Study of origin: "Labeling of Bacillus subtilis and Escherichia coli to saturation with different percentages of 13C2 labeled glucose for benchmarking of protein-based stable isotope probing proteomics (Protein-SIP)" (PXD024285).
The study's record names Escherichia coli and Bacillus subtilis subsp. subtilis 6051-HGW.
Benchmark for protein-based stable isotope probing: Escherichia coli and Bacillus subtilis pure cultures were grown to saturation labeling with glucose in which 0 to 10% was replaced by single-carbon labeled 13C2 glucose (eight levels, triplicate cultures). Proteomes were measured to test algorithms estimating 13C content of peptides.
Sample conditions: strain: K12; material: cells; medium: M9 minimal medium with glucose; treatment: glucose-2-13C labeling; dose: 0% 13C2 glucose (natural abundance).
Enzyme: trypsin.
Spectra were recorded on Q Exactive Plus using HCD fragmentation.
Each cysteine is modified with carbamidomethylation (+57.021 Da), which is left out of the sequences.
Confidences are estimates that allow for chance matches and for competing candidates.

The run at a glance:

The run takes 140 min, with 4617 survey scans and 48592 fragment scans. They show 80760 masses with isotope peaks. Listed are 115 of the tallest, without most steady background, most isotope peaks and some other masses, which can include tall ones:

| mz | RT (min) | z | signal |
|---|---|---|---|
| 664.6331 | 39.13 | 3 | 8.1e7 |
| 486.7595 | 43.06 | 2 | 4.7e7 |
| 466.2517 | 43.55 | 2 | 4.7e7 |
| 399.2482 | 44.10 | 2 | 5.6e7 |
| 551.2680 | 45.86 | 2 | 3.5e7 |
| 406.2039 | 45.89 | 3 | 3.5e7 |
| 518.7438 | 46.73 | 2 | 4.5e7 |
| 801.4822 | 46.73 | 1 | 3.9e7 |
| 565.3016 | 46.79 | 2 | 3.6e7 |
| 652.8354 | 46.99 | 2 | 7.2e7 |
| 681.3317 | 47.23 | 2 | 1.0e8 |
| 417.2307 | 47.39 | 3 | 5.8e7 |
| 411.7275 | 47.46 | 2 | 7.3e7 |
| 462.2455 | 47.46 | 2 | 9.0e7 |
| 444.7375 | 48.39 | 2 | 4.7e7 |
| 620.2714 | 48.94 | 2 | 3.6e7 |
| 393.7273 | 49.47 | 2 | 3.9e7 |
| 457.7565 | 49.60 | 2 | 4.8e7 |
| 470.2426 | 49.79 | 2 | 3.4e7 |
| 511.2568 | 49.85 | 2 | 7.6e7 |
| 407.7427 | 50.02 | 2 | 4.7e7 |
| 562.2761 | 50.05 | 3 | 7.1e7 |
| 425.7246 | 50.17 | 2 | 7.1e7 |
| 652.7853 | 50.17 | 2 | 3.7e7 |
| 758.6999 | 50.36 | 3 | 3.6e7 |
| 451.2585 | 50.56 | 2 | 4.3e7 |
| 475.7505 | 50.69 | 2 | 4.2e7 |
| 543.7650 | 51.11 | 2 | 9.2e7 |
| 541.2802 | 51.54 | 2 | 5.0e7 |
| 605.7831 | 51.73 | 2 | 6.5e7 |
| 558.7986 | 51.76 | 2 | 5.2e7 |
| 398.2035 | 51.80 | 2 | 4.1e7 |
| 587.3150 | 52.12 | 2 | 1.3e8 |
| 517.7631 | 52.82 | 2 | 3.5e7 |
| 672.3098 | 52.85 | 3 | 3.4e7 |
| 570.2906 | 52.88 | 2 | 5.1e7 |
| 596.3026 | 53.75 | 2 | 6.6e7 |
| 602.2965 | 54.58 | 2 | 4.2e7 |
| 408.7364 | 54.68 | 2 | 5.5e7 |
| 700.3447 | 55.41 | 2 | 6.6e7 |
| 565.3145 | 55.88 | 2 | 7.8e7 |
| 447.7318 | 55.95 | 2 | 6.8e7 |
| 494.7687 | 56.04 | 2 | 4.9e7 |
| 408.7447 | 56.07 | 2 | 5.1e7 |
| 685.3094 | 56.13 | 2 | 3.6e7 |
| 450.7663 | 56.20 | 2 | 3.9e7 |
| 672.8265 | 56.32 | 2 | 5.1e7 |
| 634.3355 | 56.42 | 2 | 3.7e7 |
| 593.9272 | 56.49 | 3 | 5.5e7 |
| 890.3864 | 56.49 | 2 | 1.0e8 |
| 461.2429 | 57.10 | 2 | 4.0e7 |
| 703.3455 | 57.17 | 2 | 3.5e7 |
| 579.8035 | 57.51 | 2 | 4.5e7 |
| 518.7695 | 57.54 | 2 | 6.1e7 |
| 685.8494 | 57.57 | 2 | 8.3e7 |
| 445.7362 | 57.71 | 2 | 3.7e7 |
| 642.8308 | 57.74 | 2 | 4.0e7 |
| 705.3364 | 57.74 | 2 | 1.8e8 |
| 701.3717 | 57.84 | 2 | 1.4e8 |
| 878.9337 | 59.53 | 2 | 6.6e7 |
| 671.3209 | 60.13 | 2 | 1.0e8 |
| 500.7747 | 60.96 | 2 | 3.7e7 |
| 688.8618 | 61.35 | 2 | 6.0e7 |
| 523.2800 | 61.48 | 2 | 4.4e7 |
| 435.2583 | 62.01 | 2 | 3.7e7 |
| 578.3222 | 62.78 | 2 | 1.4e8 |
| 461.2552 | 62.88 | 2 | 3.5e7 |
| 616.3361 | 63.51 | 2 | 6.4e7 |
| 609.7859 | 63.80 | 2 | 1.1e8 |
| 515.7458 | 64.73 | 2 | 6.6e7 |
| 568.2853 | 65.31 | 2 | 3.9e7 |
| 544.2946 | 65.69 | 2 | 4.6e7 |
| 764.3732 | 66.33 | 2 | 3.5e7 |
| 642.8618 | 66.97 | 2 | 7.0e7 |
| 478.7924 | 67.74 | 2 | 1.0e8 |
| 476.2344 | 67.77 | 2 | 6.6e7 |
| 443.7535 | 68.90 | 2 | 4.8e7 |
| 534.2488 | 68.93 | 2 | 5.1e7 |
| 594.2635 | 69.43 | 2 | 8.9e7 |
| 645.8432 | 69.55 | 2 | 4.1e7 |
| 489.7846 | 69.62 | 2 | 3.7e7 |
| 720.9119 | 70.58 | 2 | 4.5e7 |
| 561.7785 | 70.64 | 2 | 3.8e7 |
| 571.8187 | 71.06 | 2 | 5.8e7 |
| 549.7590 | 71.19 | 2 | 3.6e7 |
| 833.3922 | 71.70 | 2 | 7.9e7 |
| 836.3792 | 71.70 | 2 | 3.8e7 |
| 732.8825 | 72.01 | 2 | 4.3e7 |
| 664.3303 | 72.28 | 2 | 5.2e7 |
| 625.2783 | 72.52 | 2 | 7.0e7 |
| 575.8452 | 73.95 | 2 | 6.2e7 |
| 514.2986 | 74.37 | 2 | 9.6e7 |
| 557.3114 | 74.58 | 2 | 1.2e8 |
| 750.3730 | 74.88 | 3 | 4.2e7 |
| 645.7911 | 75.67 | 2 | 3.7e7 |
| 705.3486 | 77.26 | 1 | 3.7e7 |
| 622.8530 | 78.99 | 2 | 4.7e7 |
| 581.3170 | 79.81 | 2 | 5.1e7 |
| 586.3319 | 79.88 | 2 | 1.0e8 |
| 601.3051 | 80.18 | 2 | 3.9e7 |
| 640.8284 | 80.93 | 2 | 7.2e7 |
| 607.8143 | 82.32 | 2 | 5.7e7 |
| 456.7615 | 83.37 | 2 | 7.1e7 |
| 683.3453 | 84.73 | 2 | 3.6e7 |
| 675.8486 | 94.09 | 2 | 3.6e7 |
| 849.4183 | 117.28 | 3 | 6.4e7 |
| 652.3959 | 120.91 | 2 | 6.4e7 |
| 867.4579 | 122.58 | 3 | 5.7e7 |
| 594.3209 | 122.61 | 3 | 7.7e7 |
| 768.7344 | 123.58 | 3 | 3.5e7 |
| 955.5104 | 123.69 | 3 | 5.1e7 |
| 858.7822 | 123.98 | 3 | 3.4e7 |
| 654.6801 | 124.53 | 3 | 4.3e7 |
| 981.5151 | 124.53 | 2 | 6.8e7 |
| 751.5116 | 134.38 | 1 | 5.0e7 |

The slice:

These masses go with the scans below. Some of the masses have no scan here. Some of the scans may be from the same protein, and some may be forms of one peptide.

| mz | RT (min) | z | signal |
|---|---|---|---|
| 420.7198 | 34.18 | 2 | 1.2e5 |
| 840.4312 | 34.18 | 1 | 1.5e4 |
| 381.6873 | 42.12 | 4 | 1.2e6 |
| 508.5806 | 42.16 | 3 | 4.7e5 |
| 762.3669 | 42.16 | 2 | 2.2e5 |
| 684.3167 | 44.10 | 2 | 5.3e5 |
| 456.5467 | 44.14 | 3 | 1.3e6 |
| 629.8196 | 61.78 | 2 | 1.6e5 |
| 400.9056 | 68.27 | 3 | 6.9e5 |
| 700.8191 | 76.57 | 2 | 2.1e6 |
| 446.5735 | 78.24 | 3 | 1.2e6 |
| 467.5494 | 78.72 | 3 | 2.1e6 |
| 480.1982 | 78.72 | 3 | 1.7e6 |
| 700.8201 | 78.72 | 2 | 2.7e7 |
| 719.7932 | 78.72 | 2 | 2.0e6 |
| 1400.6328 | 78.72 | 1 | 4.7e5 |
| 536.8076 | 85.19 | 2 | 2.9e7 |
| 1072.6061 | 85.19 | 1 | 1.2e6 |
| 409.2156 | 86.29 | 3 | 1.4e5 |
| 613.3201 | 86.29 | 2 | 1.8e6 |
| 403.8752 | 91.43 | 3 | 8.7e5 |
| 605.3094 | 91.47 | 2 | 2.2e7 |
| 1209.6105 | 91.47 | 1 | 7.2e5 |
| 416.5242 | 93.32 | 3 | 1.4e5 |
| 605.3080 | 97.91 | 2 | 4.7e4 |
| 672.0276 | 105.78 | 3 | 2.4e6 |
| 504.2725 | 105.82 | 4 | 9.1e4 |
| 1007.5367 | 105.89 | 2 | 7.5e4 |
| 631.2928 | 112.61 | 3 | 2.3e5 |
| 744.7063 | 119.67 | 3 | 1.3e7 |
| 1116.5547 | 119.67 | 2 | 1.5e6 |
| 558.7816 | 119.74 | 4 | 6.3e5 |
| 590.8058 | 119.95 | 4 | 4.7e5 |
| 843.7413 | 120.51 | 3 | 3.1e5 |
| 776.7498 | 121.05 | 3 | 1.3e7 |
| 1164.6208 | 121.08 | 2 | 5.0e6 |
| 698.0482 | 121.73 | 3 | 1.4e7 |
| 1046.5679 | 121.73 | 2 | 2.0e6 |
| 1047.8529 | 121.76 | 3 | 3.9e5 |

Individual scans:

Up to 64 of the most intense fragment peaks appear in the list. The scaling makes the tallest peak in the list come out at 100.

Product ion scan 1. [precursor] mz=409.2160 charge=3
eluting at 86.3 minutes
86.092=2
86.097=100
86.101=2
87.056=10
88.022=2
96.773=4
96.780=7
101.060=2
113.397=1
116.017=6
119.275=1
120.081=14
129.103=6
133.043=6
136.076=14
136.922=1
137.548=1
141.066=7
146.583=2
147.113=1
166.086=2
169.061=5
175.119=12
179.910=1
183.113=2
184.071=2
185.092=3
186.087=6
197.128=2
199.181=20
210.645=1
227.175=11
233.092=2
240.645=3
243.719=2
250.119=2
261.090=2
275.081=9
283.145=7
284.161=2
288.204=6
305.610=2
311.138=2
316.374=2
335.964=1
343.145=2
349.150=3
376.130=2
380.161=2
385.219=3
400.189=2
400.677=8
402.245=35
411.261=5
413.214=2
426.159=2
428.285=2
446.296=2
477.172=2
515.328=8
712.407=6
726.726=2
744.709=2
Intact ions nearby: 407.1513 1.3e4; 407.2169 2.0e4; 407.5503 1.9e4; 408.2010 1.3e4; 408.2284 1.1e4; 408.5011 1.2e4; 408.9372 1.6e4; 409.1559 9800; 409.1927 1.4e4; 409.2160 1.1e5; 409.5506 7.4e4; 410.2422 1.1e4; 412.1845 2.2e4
Peak annotations: 175.119 y1, 288.204 y2, 402.245 y3, 515.328 y4, 186.087 b2, 349.150 b3, 385.219 y3-NH3, 712.407 y6-H2O, 169.061 b2-NH3, 283.145 internal-YF-CO, 311.138 internal-YF, 86.097 Imm-L/I, 87.056 Imm-N, 120.081 Imm-F, 136.076 Imm-Y
Best candidate: ANYFNTLNLR (confidence 99%)

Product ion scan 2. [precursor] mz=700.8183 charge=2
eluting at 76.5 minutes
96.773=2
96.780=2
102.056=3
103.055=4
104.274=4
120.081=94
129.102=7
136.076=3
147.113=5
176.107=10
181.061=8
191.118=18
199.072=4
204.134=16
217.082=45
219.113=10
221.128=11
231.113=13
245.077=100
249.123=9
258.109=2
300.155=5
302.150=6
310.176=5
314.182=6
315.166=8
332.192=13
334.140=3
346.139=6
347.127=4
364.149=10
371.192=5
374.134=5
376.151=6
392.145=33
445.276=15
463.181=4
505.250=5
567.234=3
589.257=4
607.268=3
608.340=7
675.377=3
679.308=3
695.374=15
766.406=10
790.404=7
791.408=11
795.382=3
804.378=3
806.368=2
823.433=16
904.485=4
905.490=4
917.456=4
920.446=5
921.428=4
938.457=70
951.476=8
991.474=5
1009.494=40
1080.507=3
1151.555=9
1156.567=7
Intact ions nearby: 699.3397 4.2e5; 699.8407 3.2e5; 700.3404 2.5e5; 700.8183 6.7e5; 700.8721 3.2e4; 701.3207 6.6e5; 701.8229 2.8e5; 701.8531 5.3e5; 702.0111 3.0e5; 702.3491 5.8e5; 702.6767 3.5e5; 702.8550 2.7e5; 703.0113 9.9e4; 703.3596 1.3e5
Peak annotations: 147.113 y1, 204.134 y2, 332.192 y3, 445.276 y4, 608.340 y5, 695.374 y6, 766.406 y7, 823.433 y8, 938.457 y9, 1009.494 y10, 505.250 y10++, 1156.567 y11, 245.077 b2, 392.145 b3, 463.181 b4, 129.102 y1-H2O, 314.182 y3-H2O, 315.166 y3-NH3, 920.446 y9-H2O, 921.428 y9-NH3, 374.134 b3-H2O, 217.082 a2, 364.149 a3, 191.118 internal-FA-CO, 219.113 internal-FA, 334.140 internal-FAD, 102.056 Imm-E, 120.081 Imm-F, 136.076 Imm-Y
Best candidate: DEFADGASYLQGK (confidence 99%)

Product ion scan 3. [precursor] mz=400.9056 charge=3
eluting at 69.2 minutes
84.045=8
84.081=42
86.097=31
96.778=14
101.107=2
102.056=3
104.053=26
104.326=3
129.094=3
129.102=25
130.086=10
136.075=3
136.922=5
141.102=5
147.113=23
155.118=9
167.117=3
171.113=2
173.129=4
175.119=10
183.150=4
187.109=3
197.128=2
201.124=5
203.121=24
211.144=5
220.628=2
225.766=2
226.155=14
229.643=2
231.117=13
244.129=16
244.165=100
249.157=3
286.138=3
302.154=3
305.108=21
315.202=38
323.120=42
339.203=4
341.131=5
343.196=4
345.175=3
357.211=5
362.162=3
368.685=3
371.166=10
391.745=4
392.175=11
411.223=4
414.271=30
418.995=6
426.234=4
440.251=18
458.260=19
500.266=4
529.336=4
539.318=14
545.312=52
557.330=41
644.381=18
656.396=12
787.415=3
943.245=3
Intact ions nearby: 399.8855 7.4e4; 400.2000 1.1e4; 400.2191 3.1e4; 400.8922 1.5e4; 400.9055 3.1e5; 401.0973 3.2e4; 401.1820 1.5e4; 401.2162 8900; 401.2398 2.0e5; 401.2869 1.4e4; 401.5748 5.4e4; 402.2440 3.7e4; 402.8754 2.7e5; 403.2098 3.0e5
Peak annotations: 147.113 y1, 244.165 y2, 315.202 y3, 414.271 y4, 545.312 y5, 644.381 y6, 244.129 b2, 357.211 b3, 458.260 b4, 557.330 b5, 656.396 b6, 129.102 y1-H2O, 130.086 y1-NH3, 226.155 y2-H2O, 339.203 b3-H2O, 440.251 b4-H2O, 220.628 b4-H2O++, 539.318 b5-H2O, 101.107 a1, 529.336 a5, 171.113 internal-VA, 173.129 internal-TV-CO, 201.124 internal-TV, 203.121 internal-VM-CO, 231.117 internal-VM, 302.154 internal-MVA, 84.081 Imm-K-NH3, 86.097 Imm-L/I, 104.053 Imm-M
Best candidate: KDITVVMVAPK (confidence 99%)

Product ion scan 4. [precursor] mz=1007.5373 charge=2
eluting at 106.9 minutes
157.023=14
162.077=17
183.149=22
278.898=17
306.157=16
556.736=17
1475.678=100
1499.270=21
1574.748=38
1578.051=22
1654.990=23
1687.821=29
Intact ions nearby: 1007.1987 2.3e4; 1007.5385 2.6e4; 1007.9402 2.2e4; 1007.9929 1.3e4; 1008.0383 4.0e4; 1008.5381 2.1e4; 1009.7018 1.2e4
Peak annotations: 306.157 y2, 1475.678 y14, 1574.748 y15, 1687.821 y16
Best candidate: KVVIVGCGAQGLNQGLNMR (confidence 60%)

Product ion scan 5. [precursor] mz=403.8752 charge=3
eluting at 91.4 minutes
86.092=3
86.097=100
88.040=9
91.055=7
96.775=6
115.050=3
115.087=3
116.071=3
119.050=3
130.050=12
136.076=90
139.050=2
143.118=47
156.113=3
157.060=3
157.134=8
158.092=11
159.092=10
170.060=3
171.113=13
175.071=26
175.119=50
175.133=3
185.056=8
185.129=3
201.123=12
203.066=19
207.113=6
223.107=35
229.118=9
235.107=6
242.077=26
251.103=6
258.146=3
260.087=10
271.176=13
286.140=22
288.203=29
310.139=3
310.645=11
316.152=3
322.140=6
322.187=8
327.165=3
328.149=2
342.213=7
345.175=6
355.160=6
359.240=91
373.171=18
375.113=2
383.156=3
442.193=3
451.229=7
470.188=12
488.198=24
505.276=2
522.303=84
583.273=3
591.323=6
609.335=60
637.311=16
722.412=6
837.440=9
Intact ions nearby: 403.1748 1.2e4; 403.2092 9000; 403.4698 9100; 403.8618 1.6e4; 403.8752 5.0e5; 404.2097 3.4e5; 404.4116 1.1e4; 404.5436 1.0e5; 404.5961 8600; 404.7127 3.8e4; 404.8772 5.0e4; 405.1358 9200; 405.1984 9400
Peak annotations: 175.119 y1, 288.203 y2, 359.240 y3, 522.303 y4, 609.335 y5, 722.412 y6, 837.440 y7, 203.066 b2, 260.087 b3, 373.171 b4, 488.198 b5, 158.092 y1-NH3, 271.176 y2-NH3, 342.213 y3-NH3, 505.276 y4-NH3, 591.323 y5-H2O, 185.056 b2-H2O, 242.077 b3-H2O, 355.160 b4-H2O, 470.188 b5-H2O, 583.273 b6-H2O, 88.040 a1, 175.071 a2, 345.175 a4, 143.118 internal-GL-CO, 157.134 internal-AL-CO, 171.113 internal-GL, 185.129 internal-AL, 201.123 internal-IS, 207.113 internal-YA-CO, 223.107 internal-SY-CO, 229.118 internal-LD, 235.107 internal-YA, 251.103 internal-SY, 258.146 internal-SGL, 286.140 internal-GLD, 316.152 internal-DIS, 322.140 internal-SYA, 86.097 Imm-L/I, 136.076 Imm-Y
Best candidate: DSGLDISYALR (confidence 99%)

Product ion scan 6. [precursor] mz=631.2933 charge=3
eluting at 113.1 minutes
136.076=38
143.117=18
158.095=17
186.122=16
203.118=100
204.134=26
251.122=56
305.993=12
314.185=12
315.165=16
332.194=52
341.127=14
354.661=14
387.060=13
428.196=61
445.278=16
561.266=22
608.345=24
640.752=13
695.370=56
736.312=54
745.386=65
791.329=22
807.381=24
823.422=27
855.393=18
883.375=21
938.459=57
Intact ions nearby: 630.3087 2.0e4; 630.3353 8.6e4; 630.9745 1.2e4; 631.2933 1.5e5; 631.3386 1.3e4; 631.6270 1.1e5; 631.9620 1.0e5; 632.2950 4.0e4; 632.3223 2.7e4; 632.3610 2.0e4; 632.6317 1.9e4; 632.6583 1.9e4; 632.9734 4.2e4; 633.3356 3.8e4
Relative to scan 2, the neutral mass is about 491.24 Da heavier. Recurring here: that scan's y2, y3, y4, y5, y6, y8 and y9. Moved by the same mass: that scan's b2 to 736.312 (b6 here), b3 to 883.375 (b7 here).
Peak annotations: 204.134 y2, 332.194 y3, 445.278 y4, 608.345 y5, 695.370 y6, 823.422 y8, 938.459 y9, 807.381 y15++, 736.312 b6, 883.375 b7, 186.122 y2-H2O, 315.165 y3-NH3, 251.122 a2, 136.076 Imm-Y
Best candidate: FMGRDEFADGASYLQGK (confidence 99%)

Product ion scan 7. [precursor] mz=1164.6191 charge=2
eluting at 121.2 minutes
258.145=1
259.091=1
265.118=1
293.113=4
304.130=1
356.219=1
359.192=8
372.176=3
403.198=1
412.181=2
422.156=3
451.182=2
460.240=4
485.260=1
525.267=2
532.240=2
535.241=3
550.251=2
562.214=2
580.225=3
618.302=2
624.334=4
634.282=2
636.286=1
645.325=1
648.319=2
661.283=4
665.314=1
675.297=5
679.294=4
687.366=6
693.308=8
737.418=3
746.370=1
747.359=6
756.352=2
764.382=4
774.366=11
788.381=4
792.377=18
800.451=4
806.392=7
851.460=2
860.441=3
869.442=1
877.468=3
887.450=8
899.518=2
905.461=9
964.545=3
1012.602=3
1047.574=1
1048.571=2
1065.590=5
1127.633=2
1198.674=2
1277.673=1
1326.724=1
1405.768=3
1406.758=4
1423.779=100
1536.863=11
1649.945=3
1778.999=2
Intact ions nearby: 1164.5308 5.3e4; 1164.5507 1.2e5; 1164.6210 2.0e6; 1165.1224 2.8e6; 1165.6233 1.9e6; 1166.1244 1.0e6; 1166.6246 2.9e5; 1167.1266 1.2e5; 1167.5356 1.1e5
Peak annotations: 359.192 y3, 460.240 y4, 687.366 y6, 800.451 y7, 899.518 y8, 1012.602 y9, 1127.633 y10, 1198.674 y11, 1326.724 y12, 1423.779 y13, 1536.863 y14, 1649.945 y15, 1778.999 y16, 258.145 b3, 550.251 b5, 679.294 b6, 792.377 b7, 905.461 b8, 1405.768 y13-H2O, 1406.758 y13-NH3, 403.198 b4-H2O, 532.240 b5-H2O, 661.283 b6-H2O, 774.366 b7-H2O, 887.450 b8-H2O, 764.382 a7, 877.468 a8, 259.091 internal-EE, 265.118 internal-TY, 293.113 internal-YE, 356.219 internal-ELI, 372.176 internal-EEL, 412.181 internal-PQAD, 422.156 internal-YEE, 451.182 internal-GTYE, 485.260 internal-EELI, 525.267 internal-PQADL, 535.241 internal-YEEL, 624.334 internal-PQADLV
Best candidate: VGTYEELIPQADLVINLTPDK (confidence 99%)

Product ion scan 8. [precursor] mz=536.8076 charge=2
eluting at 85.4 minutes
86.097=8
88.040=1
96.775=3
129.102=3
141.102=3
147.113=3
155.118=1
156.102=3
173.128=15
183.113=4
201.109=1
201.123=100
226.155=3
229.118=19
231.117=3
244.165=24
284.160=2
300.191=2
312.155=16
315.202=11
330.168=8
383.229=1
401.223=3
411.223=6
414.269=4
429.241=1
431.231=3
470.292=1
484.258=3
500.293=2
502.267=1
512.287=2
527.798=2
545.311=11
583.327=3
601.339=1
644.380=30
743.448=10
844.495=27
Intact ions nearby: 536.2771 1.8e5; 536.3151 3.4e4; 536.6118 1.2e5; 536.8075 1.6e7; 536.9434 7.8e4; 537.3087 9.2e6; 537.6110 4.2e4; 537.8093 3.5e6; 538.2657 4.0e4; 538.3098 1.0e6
Compared with scan 3, this peptide measures about 128.09 Da lighter. Shared peaks include that scan's y1, y2, y3, y4, y5 and y6. Shifted by that mass: scan 3's b3 to 229.118 (b2 here), b4 to 330.168 (b3 here).
Peak annotations: 147.113 y1, 244.165 y2, 315.202 y3, 414.269 y4, 545.311 y5, 644.380 y6, 743.448 y7, 844.495 y8, 229.118 b2, 330.168 b3, 129.102 y1-H2O, 226.155 y2-H2O, 470.292 y9-H2O++, 312.155 b3-H2O, 411.223 b4-H2O, 88.040 a1, 201.123 a2, 527.798 precursor-H2O++, 231.117 internal-VM, 300.191 internal-TVV, 401.223 internal-VMVA, 431.231 internal-TVVM, 86.097 Imm-L/I
Best candidate: DITVVMVAPK (confidence 99%)

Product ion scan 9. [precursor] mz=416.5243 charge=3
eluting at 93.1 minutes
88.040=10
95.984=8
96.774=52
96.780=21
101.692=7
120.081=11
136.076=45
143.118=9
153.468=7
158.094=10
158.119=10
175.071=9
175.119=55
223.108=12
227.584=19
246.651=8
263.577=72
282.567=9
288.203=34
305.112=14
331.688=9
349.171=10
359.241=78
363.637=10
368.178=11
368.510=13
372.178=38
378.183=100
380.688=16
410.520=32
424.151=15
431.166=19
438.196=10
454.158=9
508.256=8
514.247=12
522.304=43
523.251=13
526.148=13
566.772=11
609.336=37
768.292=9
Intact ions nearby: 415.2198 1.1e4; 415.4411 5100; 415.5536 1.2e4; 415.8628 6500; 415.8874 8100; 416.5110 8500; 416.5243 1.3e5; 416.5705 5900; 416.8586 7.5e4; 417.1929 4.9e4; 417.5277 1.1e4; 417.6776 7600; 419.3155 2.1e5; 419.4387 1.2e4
Compared with scan 5, this peptide measures about 37.95 Da heavier. Shared peaks include that scan's y1, y2, y3, y4 and y5. Shifted by that mass: scan 5's b5 to 526.148.
Peak annotations: 175.119 y1, 288.203 y2, 359.241 y3, 522.304 y4, 609.336 y5, 523.251 y9++, 349.171 y9+++, 566.772 y10++, 378.183 y10+++, 526.148 b5, 158.094 y1-NH3, 514.247 y9-H2O++, 88.040 a1, 175.071 a2, 410.520 precursor-H2O+++, 136.076 Imm-Y
Best candidate: DSGLDISYALR, carrying a calcium ion in place of two protons (+37.947 Da) at an undetermined site (confidence 90%)

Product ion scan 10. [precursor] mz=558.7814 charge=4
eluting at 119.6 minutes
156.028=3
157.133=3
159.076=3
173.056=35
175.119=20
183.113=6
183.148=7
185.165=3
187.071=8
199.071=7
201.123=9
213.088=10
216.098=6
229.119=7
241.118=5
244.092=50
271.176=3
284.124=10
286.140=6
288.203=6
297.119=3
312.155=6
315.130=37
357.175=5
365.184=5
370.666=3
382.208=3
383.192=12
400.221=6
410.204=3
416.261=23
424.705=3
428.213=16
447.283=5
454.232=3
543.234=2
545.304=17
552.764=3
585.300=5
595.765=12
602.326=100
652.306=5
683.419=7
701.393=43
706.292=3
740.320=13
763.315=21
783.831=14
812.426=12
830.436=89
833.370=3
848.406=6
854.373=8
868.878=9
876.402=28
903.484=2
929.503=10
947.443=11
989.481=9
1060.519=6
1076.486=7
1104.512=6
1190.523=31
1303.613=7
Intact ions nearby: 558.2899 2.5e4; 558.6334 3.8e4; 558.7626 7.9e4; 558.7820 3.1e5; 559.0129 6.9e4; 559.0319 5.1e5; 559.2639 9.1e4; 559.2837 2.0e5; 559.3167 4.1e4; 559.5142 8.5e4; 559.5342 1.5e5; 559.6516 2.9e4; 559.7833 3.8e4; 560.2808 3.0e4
Peak annotations: 175.119 y1, 288.203 y2, 416.261 y3, 545.304 y4, 602.326 y5, 701.393 y6, 830.436 y7, 929.503 y8, 173.056 b2, 244.092 b3, 315.130 b4, 428.213 b5, 1076.486 b11, 1190.523 b12, 595.765 b12++, 1303.613 b13, 652.306 b13++, 271.176 y2-NH3, 585.300 y5-NH3, 812.426 y7-H2O, 297.119 b4-H2O, 410.204 b5-H2O, 854.373 b9-H2O, 216.098 a3, 400.221 a5, 159.076 internal-GE-CO, 187.071 internal-GE, 201.123 internal-VE-CO, 229.119 internal-VE, 286.140 internal-EVG
Best candidate: DGAALGYSHGFNIVEVGEQIR (confidence 99%)

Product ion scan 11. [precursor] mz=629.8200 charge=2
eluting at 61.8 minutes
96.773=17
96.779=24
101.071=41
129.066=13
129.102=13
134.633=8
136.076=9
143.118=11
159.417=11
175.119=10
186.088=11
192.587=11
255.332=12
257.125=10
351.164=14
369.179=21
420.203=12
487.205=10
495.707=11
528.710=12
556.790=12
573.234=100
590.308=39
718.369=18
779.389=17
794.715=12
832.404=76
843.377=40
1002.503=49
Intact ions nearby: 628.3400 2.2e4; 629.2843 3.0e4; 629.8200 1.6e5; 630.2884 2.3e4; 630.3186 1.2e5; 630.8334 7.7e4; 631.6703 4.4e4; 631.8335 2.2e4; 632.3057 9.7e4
Peak annotations: 175.119 y1, 420.203 y3, 590.308 y5, 718.369 y6, 832.404 y7, 1002.503 y9, 129.066 b2, 257.125 b3, 101.071 a2, 186.088 internal-QG
Best candidate: GAQGLNQGLNMR (confidence 99%)

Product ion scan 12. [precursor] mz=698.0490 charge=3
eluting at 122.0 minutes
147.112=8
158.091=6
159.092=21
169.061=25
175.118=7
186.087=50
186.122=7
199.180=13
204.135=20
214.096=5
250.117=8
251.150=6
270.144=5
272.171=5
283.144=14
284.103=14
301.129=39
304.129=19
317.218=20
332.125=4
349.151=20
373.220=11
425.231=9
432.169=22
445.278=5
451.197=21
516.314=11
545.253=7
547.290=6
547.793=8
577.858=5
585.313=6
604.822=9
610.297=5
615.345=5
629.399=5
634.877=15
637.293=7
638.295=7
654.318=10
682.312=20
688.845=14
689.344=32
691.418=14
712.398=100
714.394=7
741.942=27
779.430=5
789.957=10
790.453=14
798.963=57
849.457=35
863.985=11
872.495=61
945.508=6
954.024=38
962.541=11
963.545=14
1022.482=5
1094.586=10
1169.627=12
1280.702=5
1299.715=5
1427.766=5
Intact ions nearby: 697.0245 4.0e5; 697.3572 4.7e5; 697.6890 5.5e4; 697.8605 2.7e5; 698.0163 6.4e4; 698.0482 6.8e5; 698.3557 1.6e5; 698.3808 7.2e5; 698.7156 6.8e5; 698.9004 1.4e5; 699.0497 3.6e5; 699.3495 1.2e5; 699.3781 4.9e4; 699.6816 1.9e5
Peak annotations: 147.112 y1, 204.135 y2, 317.218 y3, 445.278 y4, 516.314 y5, 629.399 y6, 577.858 y10++, 634.877 y11++, 691.418 y12++, 741.942 y13++, 798.963 y14++, 872.495 y15++, 954.024 y16++, 186.087 b2, 349.151 b3, 186.122 y2-H2O, 789.957 y14-H2O++, 790.453 y14-NH3++, 863.985 y15-NH3++, 945.508 y16-NH3++, 169.061 b2-NH3, 332.125 b3-NH3, 158.091 a2
Best candidate: ANYFNTLNLRQQLAQLGK (confidence 99%)

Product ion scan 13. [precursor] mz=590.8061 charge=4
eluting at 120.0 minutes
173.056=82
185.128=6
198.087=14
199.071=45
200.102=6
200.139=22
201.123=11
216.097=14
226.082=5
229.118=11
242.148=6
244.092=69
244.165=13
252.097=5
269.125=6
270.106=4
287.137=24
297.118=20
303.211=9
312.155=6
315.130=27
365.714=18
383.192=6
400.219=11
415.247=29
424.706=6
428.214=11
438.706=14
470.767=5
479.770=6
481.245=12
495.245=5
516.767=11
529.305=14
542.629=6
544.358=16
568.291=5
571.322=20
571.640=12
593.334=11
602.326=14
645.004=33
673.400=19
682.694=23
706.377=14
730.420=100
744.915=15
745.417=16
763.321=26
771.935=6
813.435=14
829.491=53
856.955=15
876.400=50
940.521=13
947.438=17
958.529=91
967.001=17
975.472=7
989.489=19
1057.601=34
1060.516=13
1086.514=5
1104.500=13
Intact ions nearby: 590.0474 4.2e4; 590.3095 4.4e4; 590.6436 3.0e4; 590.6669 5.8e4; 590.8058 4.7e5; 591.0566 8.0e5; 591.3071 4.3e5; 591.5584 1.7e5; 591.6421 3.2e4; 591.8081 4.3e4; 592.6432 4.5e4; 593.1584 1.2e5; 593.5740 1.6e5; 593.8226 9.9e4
Against scan 10, the neutral mass is about 128.10 Da heavier. Recurring here: scan 10's b2, b3, b4 and b5. Moved by the same mass: scan 10's y1 to 303.211 (y2 here), y3 to 544.358 (y4 here), y4 to 673.400 (y5 here), y5 to 730.420 (y6 here), y6 to 829.491 (y7 here).
Peak annotations: 303.211 y2, 544.358 y4, 673.400 y5, 730.420 y6, 365.714 y6++, 829.491 y7, 415.247 y7++, 958.529 y8, 479.770 y8++, 1057.601 y9, 529.305 y9++, 744.915 y13++, 813.435 y14++, 542.629 y14+++, 856.955 y15++, 571.640 y15+++, 967.001 y17++, 645.004 y17+++, 682.694 y18+++, 706.377 y19+++, 173.056 b2, 244.092 b3, 315.130 b4, 428.214 b5, 200.139 y3-NH3++, 940.521 y8-H2O, 470.767 y8-H2O++, 226.082 b3-H2O, 297.118 b4-H2O, 216.097 a3, 287.137 a4, 400.219 a5, 185.128 internal-AL, 200.102 internal-GAA, 201.123 internal-VE-CO, 229.118 internal-VE, 242.148 internal-QI, 745.417 y13++ 13C
Best candidate: DGAALGYSHGFNIVEVGEQIRK (confidence 99%)

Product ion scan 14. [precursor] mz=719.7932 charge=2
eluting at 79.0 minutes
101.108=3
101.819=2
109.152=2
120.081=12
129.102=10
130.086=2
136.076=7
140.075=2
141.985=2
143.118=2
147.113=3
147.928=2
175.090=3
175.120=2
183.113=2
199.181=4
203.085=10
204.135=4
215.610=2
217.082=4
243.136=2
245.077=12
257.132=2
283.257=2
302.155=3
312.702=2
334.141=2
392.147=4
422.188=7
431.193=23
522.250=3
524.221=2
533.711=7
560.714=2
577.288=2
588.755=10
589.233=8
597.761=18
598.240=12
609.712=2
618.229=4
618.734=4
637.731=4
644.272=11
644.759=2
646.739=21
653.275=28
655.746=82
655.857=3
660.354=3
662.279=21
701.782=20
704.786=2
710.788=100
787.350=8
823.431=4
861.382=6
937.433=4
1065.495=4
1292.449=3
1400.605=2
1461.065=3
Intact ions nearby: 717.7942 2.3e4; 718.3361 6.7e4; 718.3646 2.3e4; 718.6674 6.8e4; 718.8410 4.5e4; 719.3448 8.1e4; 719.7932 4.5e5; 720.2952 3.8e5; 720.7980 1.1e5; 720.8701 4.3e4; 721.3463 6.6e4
Compared with scan 2, the neutral mass is about 37.95 Da heavier. Shared peaks include scan 2's b2, b3, y1, y2 and y8. Shifted by that mass, divided by the ion's charge: that scan's y10++ to 524.221.
Peak annotations: 147.113 y1, 204.135 y2, 823.431 y8, 524.221 y10++, 597.761 y11++, 662.279 y12++, 245.077 b2, 392.147 b3, 129.102 y1-H2O, 130.086 y1-NH3, 588.755 y11-H2O++, 653.275 y12-H2O++, 217.082 a2, 710.788 precursor-H2O++, 101.108 Imm-K, 120.081 Imm-F, 136.076 Imm-Y
Best candidate: DEFADGASYLQGK with a calcium ion in place of two protons (+37.947 Da) (unlocalised) (confidence 90%)

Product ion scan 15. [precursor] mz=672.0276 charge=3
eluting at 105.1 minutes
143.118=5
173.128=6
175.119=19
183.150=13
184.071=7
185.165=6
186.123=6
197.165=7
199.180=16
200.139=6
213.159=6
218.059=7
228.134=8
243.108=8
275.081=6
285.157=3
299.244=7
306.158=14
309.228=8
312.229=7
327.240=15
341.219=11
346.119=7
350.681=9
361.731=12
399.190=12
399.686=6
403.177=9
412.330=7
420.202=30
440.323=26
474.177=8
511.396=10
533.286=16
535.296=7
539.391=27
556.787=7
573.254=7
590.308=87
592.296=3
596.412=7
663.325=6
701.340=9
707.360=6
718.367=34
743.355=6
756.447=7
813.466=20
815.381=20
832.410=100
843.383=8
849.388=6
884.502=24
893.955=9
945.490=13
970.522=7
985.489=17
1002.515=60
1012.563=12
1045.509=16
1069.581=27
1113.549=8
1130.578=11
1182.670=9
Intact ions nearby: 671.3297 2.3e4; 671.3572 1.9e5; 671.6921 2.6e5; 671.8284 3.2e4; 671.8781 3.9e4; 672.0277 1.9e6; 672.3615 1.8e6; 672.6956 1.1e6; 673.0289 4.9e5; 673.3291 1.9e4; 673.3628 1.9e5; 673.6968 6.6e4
Against scan 11, this peptide measures about 755.44 Da heavier. The peaks in common include that scan's y1, y3, y5, y6, y7 and y9. Moved by the same mass: that scan's b2 to 884.502 (b9 here), b3 to 1012.563 (b10 here).
Peak annotations: 175.119 y1, 306.158 y2, 420.202 y3, 533.286 y4, 590.308 y5, 718.367 y6, 832.410 y7, 945.490 y8, 1002.515 y9, 1130.578 y10, 893.955 y17++, 327.240 b3, 440.323 b4, 539.391 b5, 596.412 b6, 756.447 b7, 813.466 b8, 884.502 b9, 1012.563 b10, 1069.581 b11, 535.296 b11++, 1182.670 b12, 403.177 y3-NH3, 701.340 y6-NH3, 815.381 y7-NH3, 985.489 y9-NH3, 1113.549 y10-NH3, 309.228 b3-H2O, 299.244 a3, 412.330 a4, 511.396 a5, 185.165 internal-VI-CO, 200.139 internal-LN-CO, 213.159 internal-VI, 218.059 internal-GC, 228.134 internal-LN, 243.108 internal-NQ, 275.081 internal-GCG, 285.157 internal-GLN, 312.229 internal-VVI, 346.119 internal-GCGA
Best candidate: KVVIVGCGAQGLNQGLNMR (confidence 99%)

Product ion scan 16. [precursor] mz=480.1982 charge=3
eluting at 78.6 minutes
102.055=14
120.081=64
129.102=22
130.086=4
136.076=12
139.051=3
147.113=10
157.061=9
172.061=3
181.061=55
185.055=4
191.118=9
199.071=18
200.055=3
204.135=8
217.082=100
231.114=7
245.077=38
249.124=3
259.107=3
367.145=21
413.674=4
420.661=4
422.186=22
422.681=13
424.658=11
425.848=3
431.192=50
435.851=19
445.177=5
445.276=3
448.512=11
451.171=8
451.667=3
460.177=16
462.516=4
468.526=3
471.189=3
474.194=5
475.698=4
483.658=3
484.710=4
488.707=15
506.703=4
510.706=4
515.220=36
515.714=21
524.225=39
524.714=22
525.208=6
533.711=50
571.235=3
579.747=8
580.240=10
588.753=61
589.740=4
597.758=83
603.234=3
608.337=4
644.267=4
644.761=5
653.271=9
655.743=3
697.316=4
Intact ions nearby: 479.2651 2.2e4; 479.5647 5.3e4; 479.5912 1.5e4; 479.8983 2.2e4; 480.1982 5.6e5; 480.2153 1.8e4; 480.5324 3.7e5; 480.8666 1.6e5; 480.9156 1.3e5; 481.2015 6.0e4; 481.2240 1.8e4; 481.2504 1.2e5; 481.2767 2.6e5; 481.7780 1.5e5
Same neutral mass as scan 14, in a different charge state and at about the same time. Shared peaks include scan 14's b2, y1, y2, y10++ and y11++.
Peak annotations: 147.113 y1, 204.135 y2, 445.276 y4, 608.337 y5, 488.707 y9++, 524.225 y10++, 597.758 y11++, 245.077 b2, 129.102 y1-H2O, 130.086 y1-NH3, 515.220 y10-H2O++, 515.714 y10-NH3++, 588.753 y11-H2O++, 653.271 y12-H2O++, 445.177 b4-H2O, 217.082 a2, 474.194 precursor-H2O+++, 102.055 Imm-E, 120.081 Imm-F, 136.076 Imm-Y
Best candidate: DEFADGASYLQGK with a calcium ion in place of two protons (+37.947 Da); the site is not settled (confidence 90%)

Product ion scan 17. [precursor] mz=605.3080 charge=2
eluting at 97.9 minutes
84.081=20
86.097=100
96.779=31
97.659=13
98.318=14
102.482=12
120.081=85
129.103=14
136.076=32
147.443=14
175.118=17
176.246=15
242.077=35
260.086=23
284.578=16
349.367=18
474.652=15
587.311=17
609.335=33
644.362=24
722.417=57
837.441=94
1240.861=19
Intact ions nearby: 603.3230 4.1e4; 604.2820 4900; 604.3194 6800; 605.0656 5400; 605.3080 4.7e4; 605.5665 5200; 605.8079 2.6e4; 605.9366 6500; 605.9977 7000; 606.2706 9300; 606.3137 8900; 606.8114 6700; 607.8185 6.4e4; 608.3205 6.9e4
The same neutral mass as scan 5, in a different charge state, but 7 min later. Recurring here: scan 5's b3, y1, y5, y6 and y7.
Peak annotations: 175.118 y1, 609.335 y5, 722.417 y6, 837.441 y7, 260.086 b3, 242.077 b3-H2O, 86.097 Imm-L/I, 136.076 Imm-Y
Best candidate: DSGLDISYALR (confidence 99%)

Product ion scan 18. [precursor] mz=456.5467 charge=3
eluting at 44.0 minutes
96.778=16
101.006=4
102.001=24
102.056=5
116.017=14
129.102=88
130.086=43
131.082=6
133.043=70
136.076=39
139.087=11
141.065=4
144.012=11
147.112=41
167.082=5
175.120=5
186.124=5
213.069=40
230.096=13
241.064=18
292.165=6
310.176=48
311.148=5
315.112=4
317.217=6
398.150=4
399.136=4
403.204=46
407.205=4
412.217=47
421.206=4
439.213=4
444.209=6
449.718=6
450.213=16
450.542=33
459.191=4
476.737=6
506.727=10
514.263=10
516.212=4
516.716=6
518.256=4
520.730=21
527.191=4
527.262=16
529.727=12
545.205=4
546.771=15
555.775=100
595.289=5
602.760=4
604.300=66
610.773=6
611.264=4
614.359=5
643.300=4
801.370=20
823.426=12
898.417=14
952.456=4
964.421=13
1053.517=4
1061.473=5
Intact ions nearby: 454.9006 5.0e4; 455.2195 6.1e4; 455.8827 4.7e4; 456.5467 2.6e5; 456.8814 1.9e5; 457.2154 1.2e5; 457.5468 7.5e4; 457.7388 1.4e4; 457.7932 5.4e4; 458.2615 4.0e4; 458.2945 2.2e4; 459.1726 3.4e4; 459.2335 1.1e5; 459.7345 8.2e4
Peak annotations: 147.112 y1, 310.176 y2, 439.213 y3, 823.426 y6, 412.217 y6++, 952.456 y7, 476.737 y7++, 1053.517 y8, 527.262 y8++, 555.775 y9++, 604.300 y10++, 403.204 y10+++, 315.112 b3, 545.205 b5, 529.727 b9++, 611.264 b10++, 129.102 y1-H2O, 130.086 y1-NH3, 292.165 y2-H2O, 421.206 y3-H2O, 518.256 y8-H2O++, 546.771 y9-H2O++, 595.289 y10-H2O++, 398.150 b4-H2O, 527.191 b5-H2O, 520.730 b9-H2O++, 602.760 b10-NH3++, 133.043 a1, 230.096 a2, 450.542 precursor-H2O+++, 514.263 internal-EVRE, 102.056 Imm-E, 136.076 Imm-Y
Best candidate: CPGTEVREEYK (confidence 99%)

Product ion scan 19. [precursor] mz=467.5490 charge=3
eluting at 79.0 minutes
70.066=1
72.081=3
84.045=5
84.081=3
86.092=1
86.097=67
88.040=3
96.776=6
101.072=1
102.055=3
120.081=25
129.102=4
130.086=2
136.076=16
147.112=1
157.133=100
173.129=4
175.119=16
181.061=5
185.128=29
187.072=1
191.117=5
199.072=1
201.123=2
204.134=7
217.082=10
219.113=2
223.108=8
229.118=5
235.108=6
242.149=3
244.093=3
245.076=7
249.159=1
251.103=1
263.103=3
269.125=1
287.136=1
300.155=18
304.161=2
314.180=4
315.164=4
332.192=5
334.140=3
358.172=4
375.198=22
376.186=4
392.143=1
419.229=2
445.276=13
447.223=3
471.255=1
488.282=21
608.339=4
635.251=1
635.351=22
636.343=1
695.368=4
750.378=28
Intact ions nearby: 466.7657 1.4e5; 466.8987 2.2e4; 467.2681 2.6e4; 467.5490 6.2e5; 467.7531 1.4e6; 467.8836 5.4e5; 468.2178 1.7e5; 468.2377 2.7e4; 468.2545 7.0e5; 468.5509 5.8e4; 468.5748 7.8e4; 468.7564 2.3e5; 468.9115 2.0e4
Same neutral mass as scan 2, at another charge, but 3 min later. Shared peaks include that scan's b2, b3, y1, y2, y3, y4, y5 and y6.
Peak annotations: 147.112 y1, 204.134 y2, 332.192 y3, 445.276 y4, 608.339 y5, 695.368 y6, 245.076 b2, 392.143 b3, 129.102 y1-H2O, 130.086 y1-NH3, 314.180 y3-H2O, 315.164 y3-NH3, 375.198 y7-NH3++, 88.040 a1, 217.082 a2, 244.093 internal-ADG, 334.140 internal-FAD, 84.045 Imm-E-H2O, 84.081 Imm-K-NH3, 86.097 Imm-L/I, 101.072 Imm-Q, 102.055 Imm-E, 120.081 Imm-F, 136.076 Imm-Y
Best candidate: DEFADGASYLQGK (confidence 99%)
Looks chimeric with: ALDFIAER (2+), giving 175.119 y1, 185.128 b2, 300.155 b3, 304.161 y2, 447.223 b4, 488.282 y4, 635.351 y5, 750.378 y6

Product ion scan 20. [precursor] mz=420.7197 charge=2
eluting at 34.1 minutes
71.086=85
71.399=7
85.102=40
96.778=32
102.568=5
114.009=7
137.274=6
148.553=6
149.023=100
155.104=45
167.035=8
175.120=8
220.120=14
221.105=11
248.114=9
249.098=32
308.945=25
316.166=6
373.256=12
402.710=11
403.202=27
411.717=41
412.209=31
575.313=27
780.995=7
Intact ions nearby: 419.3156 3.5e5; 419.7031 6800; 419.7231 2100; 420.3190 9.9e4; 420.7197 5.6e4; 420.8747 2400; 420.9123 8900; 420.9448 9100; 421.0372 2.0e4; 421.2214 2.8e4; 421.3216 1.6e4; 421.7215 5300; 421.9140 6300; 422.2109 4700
Peak annotations: 175.120 y1, 373.256 y3, 575.313 y5, 248.114 b2-H2O, 249.098 b2-NH3, 411.717 precursor-H2O++, 412.209 precursor-NH3++
Best candidate: QHSDVVR (confidence 95%)

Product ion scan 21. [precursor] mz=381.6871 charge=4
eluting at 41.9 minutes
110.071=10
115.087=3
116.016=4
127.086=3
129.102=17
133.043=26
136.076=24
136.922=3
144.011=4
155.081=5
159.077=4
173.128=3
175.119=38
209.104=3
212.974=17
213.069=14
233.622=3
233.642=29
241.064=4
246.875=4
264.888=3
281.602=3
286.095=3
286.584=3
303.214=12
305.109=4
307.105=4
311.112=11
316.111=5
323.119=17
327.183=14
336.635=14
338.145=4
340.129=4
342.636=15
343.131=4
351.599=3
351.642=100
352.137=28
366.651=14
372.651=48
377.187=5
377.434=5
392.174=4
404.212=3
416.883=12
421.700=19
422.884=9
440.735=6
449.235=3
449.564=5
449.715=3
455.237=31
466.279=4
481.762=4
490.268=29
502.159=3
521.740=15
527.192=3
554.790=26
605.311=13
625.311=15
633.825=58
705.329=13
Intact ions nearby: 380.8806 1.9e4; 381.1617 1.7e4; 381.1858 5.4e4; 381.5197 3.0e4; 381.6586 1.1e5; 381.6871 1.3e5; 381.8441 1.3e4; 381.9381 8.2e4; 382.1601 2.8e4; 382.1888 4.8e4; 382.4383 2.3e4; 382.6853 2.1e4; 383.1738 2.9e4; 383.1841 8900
Relative to scan 18, this peptide measures about 156.10 Da heavier. Shifted by that mass, divided by the ion's charge: scan 18's y1 to 303.214 (y2 here), y2 to 466.279 (y3 here), y6++ to 490.268 (y7++ here), y7++ to 554.790 (y8++ here), y8++ to 605.311 (y9++ here).
Peak annotations: 175.119 y1, 303.214 y2, 466.279 y3, 233.642 y3++, 440.735 y6++, 490.268 y7++, 327.183 y7+++, 554.790 y8++, 605.311 y9++, 633.825 y10++, 422.884 y10+++, 455.237 y11+++, 625.311 y10-NH3++, 527.192 b5-H2O, 392.174 b7-NH3++, 133.043 a1, 377.187 precursor-H2O++++, 377.434 precursor-NH3++++, 127.086 internal-PG-CO, 155.081 internal-PG, 159.077 internal-GT, 136.076 Imm-Y
Best candidate: CPGTEVREEYKR (confidence 99%)

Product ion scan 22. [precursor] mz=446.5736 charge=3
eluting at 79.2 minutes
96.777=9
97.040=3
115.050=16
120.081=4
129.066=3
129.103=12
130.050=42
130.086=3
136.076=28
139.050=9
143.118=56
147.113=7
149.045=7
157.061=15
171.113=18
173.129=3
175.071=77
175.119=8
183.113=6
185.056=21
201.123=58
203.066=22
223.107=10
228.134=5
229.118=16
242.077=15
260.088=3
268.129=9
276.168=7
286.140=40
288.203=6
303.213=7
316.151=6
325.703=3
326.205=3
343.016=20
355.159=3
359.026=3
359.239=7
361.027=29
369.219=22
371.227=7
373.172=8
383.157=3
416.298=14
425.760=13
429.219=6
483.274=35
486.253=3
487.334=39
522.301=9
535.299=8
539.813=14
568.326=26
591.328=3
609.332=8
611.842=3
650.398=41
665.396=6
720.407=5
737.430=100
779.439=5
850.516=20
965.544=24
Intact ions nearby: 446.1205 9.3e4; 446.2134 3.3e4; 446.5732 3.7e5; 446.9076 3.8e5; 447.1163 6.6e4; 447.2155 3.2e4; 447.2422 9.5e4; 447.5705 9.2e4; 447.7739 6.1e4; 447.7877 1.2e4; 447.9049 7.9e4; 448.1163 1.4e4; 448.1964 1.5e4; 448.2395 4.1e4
Compared with scan 5, the neutral mass is about 128.10 Da heavier. Recurring here: that scan's b2, b3 and b4. Shifted by that mass: scan 5's y1 to 303.213 (y2 here), y2 to 416.298 (y3 here), y3 to 487.334 (y4 here), y4 to 650.398 (y5 here), y5 to 737.430 (y6 here).
Peak annotations: 147.113 y1, 303.213 y2, 416.298 y3, 487.334 y4, 650.398 y5, 325.703 y5++, 737.430 y6, 369.219 y6++, 850.516 y7, 425.760 y7++, 965.544 y8, 483.274 y8++, 539.813 y9++, 568.326 y10++, 611.842 y11++, 203.066 b2, 260.088 b3, 373.172 b4, 129.103 y1-H2O, 130.086 y1-NH3, 720.407 y6-NH3, 185.056 b2-H2O, 242.077 b3-H2O, 355.159 b4-H2O, 175.071 a2, 143.118 internal-GL-CO, 171.113 internal-GL, 173.129 internal-IS-CO, 183.113 internal-IS-H2O, 201.123 internal-IS, 229.118 internal-LD, 286.140 internal-GLD, 316.151 internal-DIS, 136.076 Imm-Y
Best candidate: DSGLDISYALRK (confidence 99%)

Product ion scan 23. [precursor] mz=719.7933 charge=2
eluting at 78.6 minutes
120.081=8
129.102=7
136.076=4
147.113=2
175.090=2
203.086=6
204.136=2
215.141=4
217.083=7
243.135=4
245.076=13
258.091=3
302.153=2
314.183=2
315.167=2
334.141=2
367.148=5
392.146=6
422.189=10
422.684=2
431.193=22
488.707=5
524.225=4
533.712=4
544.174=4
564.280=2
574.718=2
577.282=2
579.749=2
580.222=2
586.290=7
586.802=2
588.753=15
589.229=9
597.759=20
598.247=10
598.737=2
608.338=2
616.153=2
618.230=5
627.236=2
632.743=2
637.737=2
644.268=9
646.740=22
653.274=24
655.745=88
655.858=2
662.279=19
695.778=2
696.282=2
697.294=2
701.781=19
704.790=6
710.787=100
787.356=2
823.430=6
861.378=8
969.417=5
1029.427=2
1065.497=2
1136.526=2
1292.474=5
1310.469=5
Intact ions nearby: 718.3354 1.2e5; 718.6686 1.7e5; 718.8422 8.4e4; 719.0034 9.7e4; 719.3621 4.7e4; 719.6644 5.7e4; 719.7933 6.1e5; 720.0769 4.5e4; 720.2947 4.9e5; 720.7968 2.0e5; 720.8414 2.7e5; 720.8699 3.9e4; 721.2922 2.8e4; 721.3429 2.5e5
Same precursor as scan 14 and at about the same time. Shared peaks include scan 14's b2, b3, y1, y2, y8, y10++, y11++ and y12++.
Peak annotations: 147.113 y1, 204.136 y2, 608.338 y5, 823.430 y8, 488.707 y9++, 524.225 y10++, 597.759 y11++, 662.279 y12++, 245.076 b2, 392.146 b3, 616.153 b5, 1292.474 b12, 129.102 y1-H2O, 314.183 y3-H2O, 315.167 y3-NH3, 1029.427 y10-H2O, 588.753 y11-H2O++, 653.274 y12-H2O++, 217.083 a2, 710.787 precursor-H2O++, 120.081 Imm-F, 136.076 Imm-Y
Best candidate: DEFADGASYLQGK + a calcium ion in place of two protons (+37.947 Da) (site open) (confidence 90%)

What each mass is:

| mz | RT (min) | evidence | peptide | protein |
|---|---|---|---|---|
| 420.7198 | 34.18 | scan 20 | QHSDVVR | ilvC |
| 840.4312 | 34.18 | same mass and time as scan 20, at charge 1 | QHSDVVR | ilvC |
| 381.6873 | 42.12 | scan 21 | CPGTEVREEYKR | ilvC |
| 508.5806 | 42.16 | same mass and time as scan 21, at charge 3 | CPGTEVREEYKR | ilvC |
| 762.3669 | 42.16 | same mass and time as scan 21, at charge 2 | CPGTEVREEYKR | ilvC |
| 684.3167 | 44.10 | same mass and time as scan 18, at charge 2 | CPGTEVREEYK | ilvC |
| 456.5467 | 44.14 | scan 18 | CPGTEVREEYK | ilvC |
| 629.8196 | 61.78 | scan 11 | GAQGLNQGLNMR | ilvC |
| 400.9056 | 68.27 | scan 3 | KDITVVMVAPK | ilvC |
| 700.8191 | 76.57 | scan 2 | DEFADGASYLQGK | ilvC |
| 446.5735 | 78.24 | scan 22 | DSGLDISYALRK | ilvC |
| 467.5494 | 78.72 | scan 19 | DEFADGASYLQGK | ilvC |
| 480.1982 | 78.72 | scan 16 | DEFADGASYLQGK with a calcium ion in place of two protons (+37.947 Da) (unlocalised) | ilvC |
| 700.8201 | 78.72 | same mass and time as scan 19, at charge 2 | DEFADGASYLQGK | ilvC |
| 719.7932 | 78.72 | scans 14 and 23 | DEFADGASYLQGK plus a calcium ion in place of two protons (+37.947 Da), site not determined | ilvC |
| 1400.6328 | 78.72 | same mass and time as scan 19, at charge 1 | DEFADGASYLQGK | ilvC |
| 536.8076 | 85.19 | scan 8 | DITVVMVAPK | ilvC |
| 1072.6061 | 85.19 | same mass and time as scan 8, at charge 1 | DITVVMVAPK | ilvC |
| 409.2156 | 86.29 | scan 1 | ANYFNTLNLR | ilvC |
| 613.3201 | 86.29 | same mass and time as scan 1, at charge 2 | ANYFNTLNLR | ilvC |
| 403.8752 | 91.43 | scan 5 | DSGLDISYALR | ilvC |
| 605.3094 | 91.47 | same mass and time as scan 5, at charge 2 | DSGLDISYALR | ilvC |
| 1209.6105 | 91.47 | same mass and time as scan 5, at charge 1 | DSGLDISYALR | ilvC |
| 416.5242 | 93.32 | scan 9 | DSGLDISYALR, carrying a calcium ion in place of two protons (+37.947 Da) at an undetermined site | ilvC |
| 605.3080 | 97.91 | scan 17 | DSGLDISYALR | ilvC |
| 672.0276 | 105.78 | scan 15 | KVVIVGCGAQGLNQGLNMR | ilvC |
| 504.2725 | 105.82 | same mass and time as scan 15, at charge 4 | KVVIVGCGAQGLNQGLNMR | ilvC |
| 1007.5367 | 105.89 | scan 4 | KVVIVGCGAQGLNQGLNMR (uncertain) | ilvC, if the peptide is right |
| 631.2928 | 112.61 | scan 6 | FMGRDEFADGASYLQGK | ilvC |
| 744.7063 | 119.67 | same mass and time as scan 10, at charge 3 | DGAALGYSHGFNIVEVGEQIR | ilvC |
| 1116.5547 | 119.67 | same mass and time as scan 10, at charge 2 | DGAALGYSHGFNIVEVGEQIR | ilvC |
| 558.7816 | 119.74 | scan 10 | DGAALGYSHGFNIVEVGEQIR | ilvC |
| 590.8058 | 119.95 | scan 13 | DGAALGYSHGFNIVEVGEQIRK | ilvC |
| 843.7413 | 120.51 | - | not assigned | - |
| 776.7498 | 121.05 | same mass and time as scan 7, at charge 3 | VGTYEELIPQADLVINLTPDK | ilvC |
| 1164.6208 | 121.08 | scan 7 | VGTYEELIPQADLVINLTPDK | ilvC |
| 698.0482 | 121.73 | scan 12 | ANYFNTLNLRQQLAQLGK | ilvC |
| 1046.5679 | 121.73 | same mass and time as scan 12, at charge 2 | ANYFNTLNLRQQLAQLGK | ilvC |
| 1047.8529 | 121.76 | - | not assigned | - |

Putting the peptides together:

- Scans 1, 2, 3, 5, 6, 7, 8, 9, 10, 11, 12, 13, 14, 15, 16, 17, 18, 19, 20, 21, 22 and 23: 16 peptides of Ketol-acid reductoisomerase (NADP(+)) (ilvC, P05793). These scans cover residues 2-19, 22-69, 89-116 and 124-167 of its 491 residues. Scan 4 may belong here too.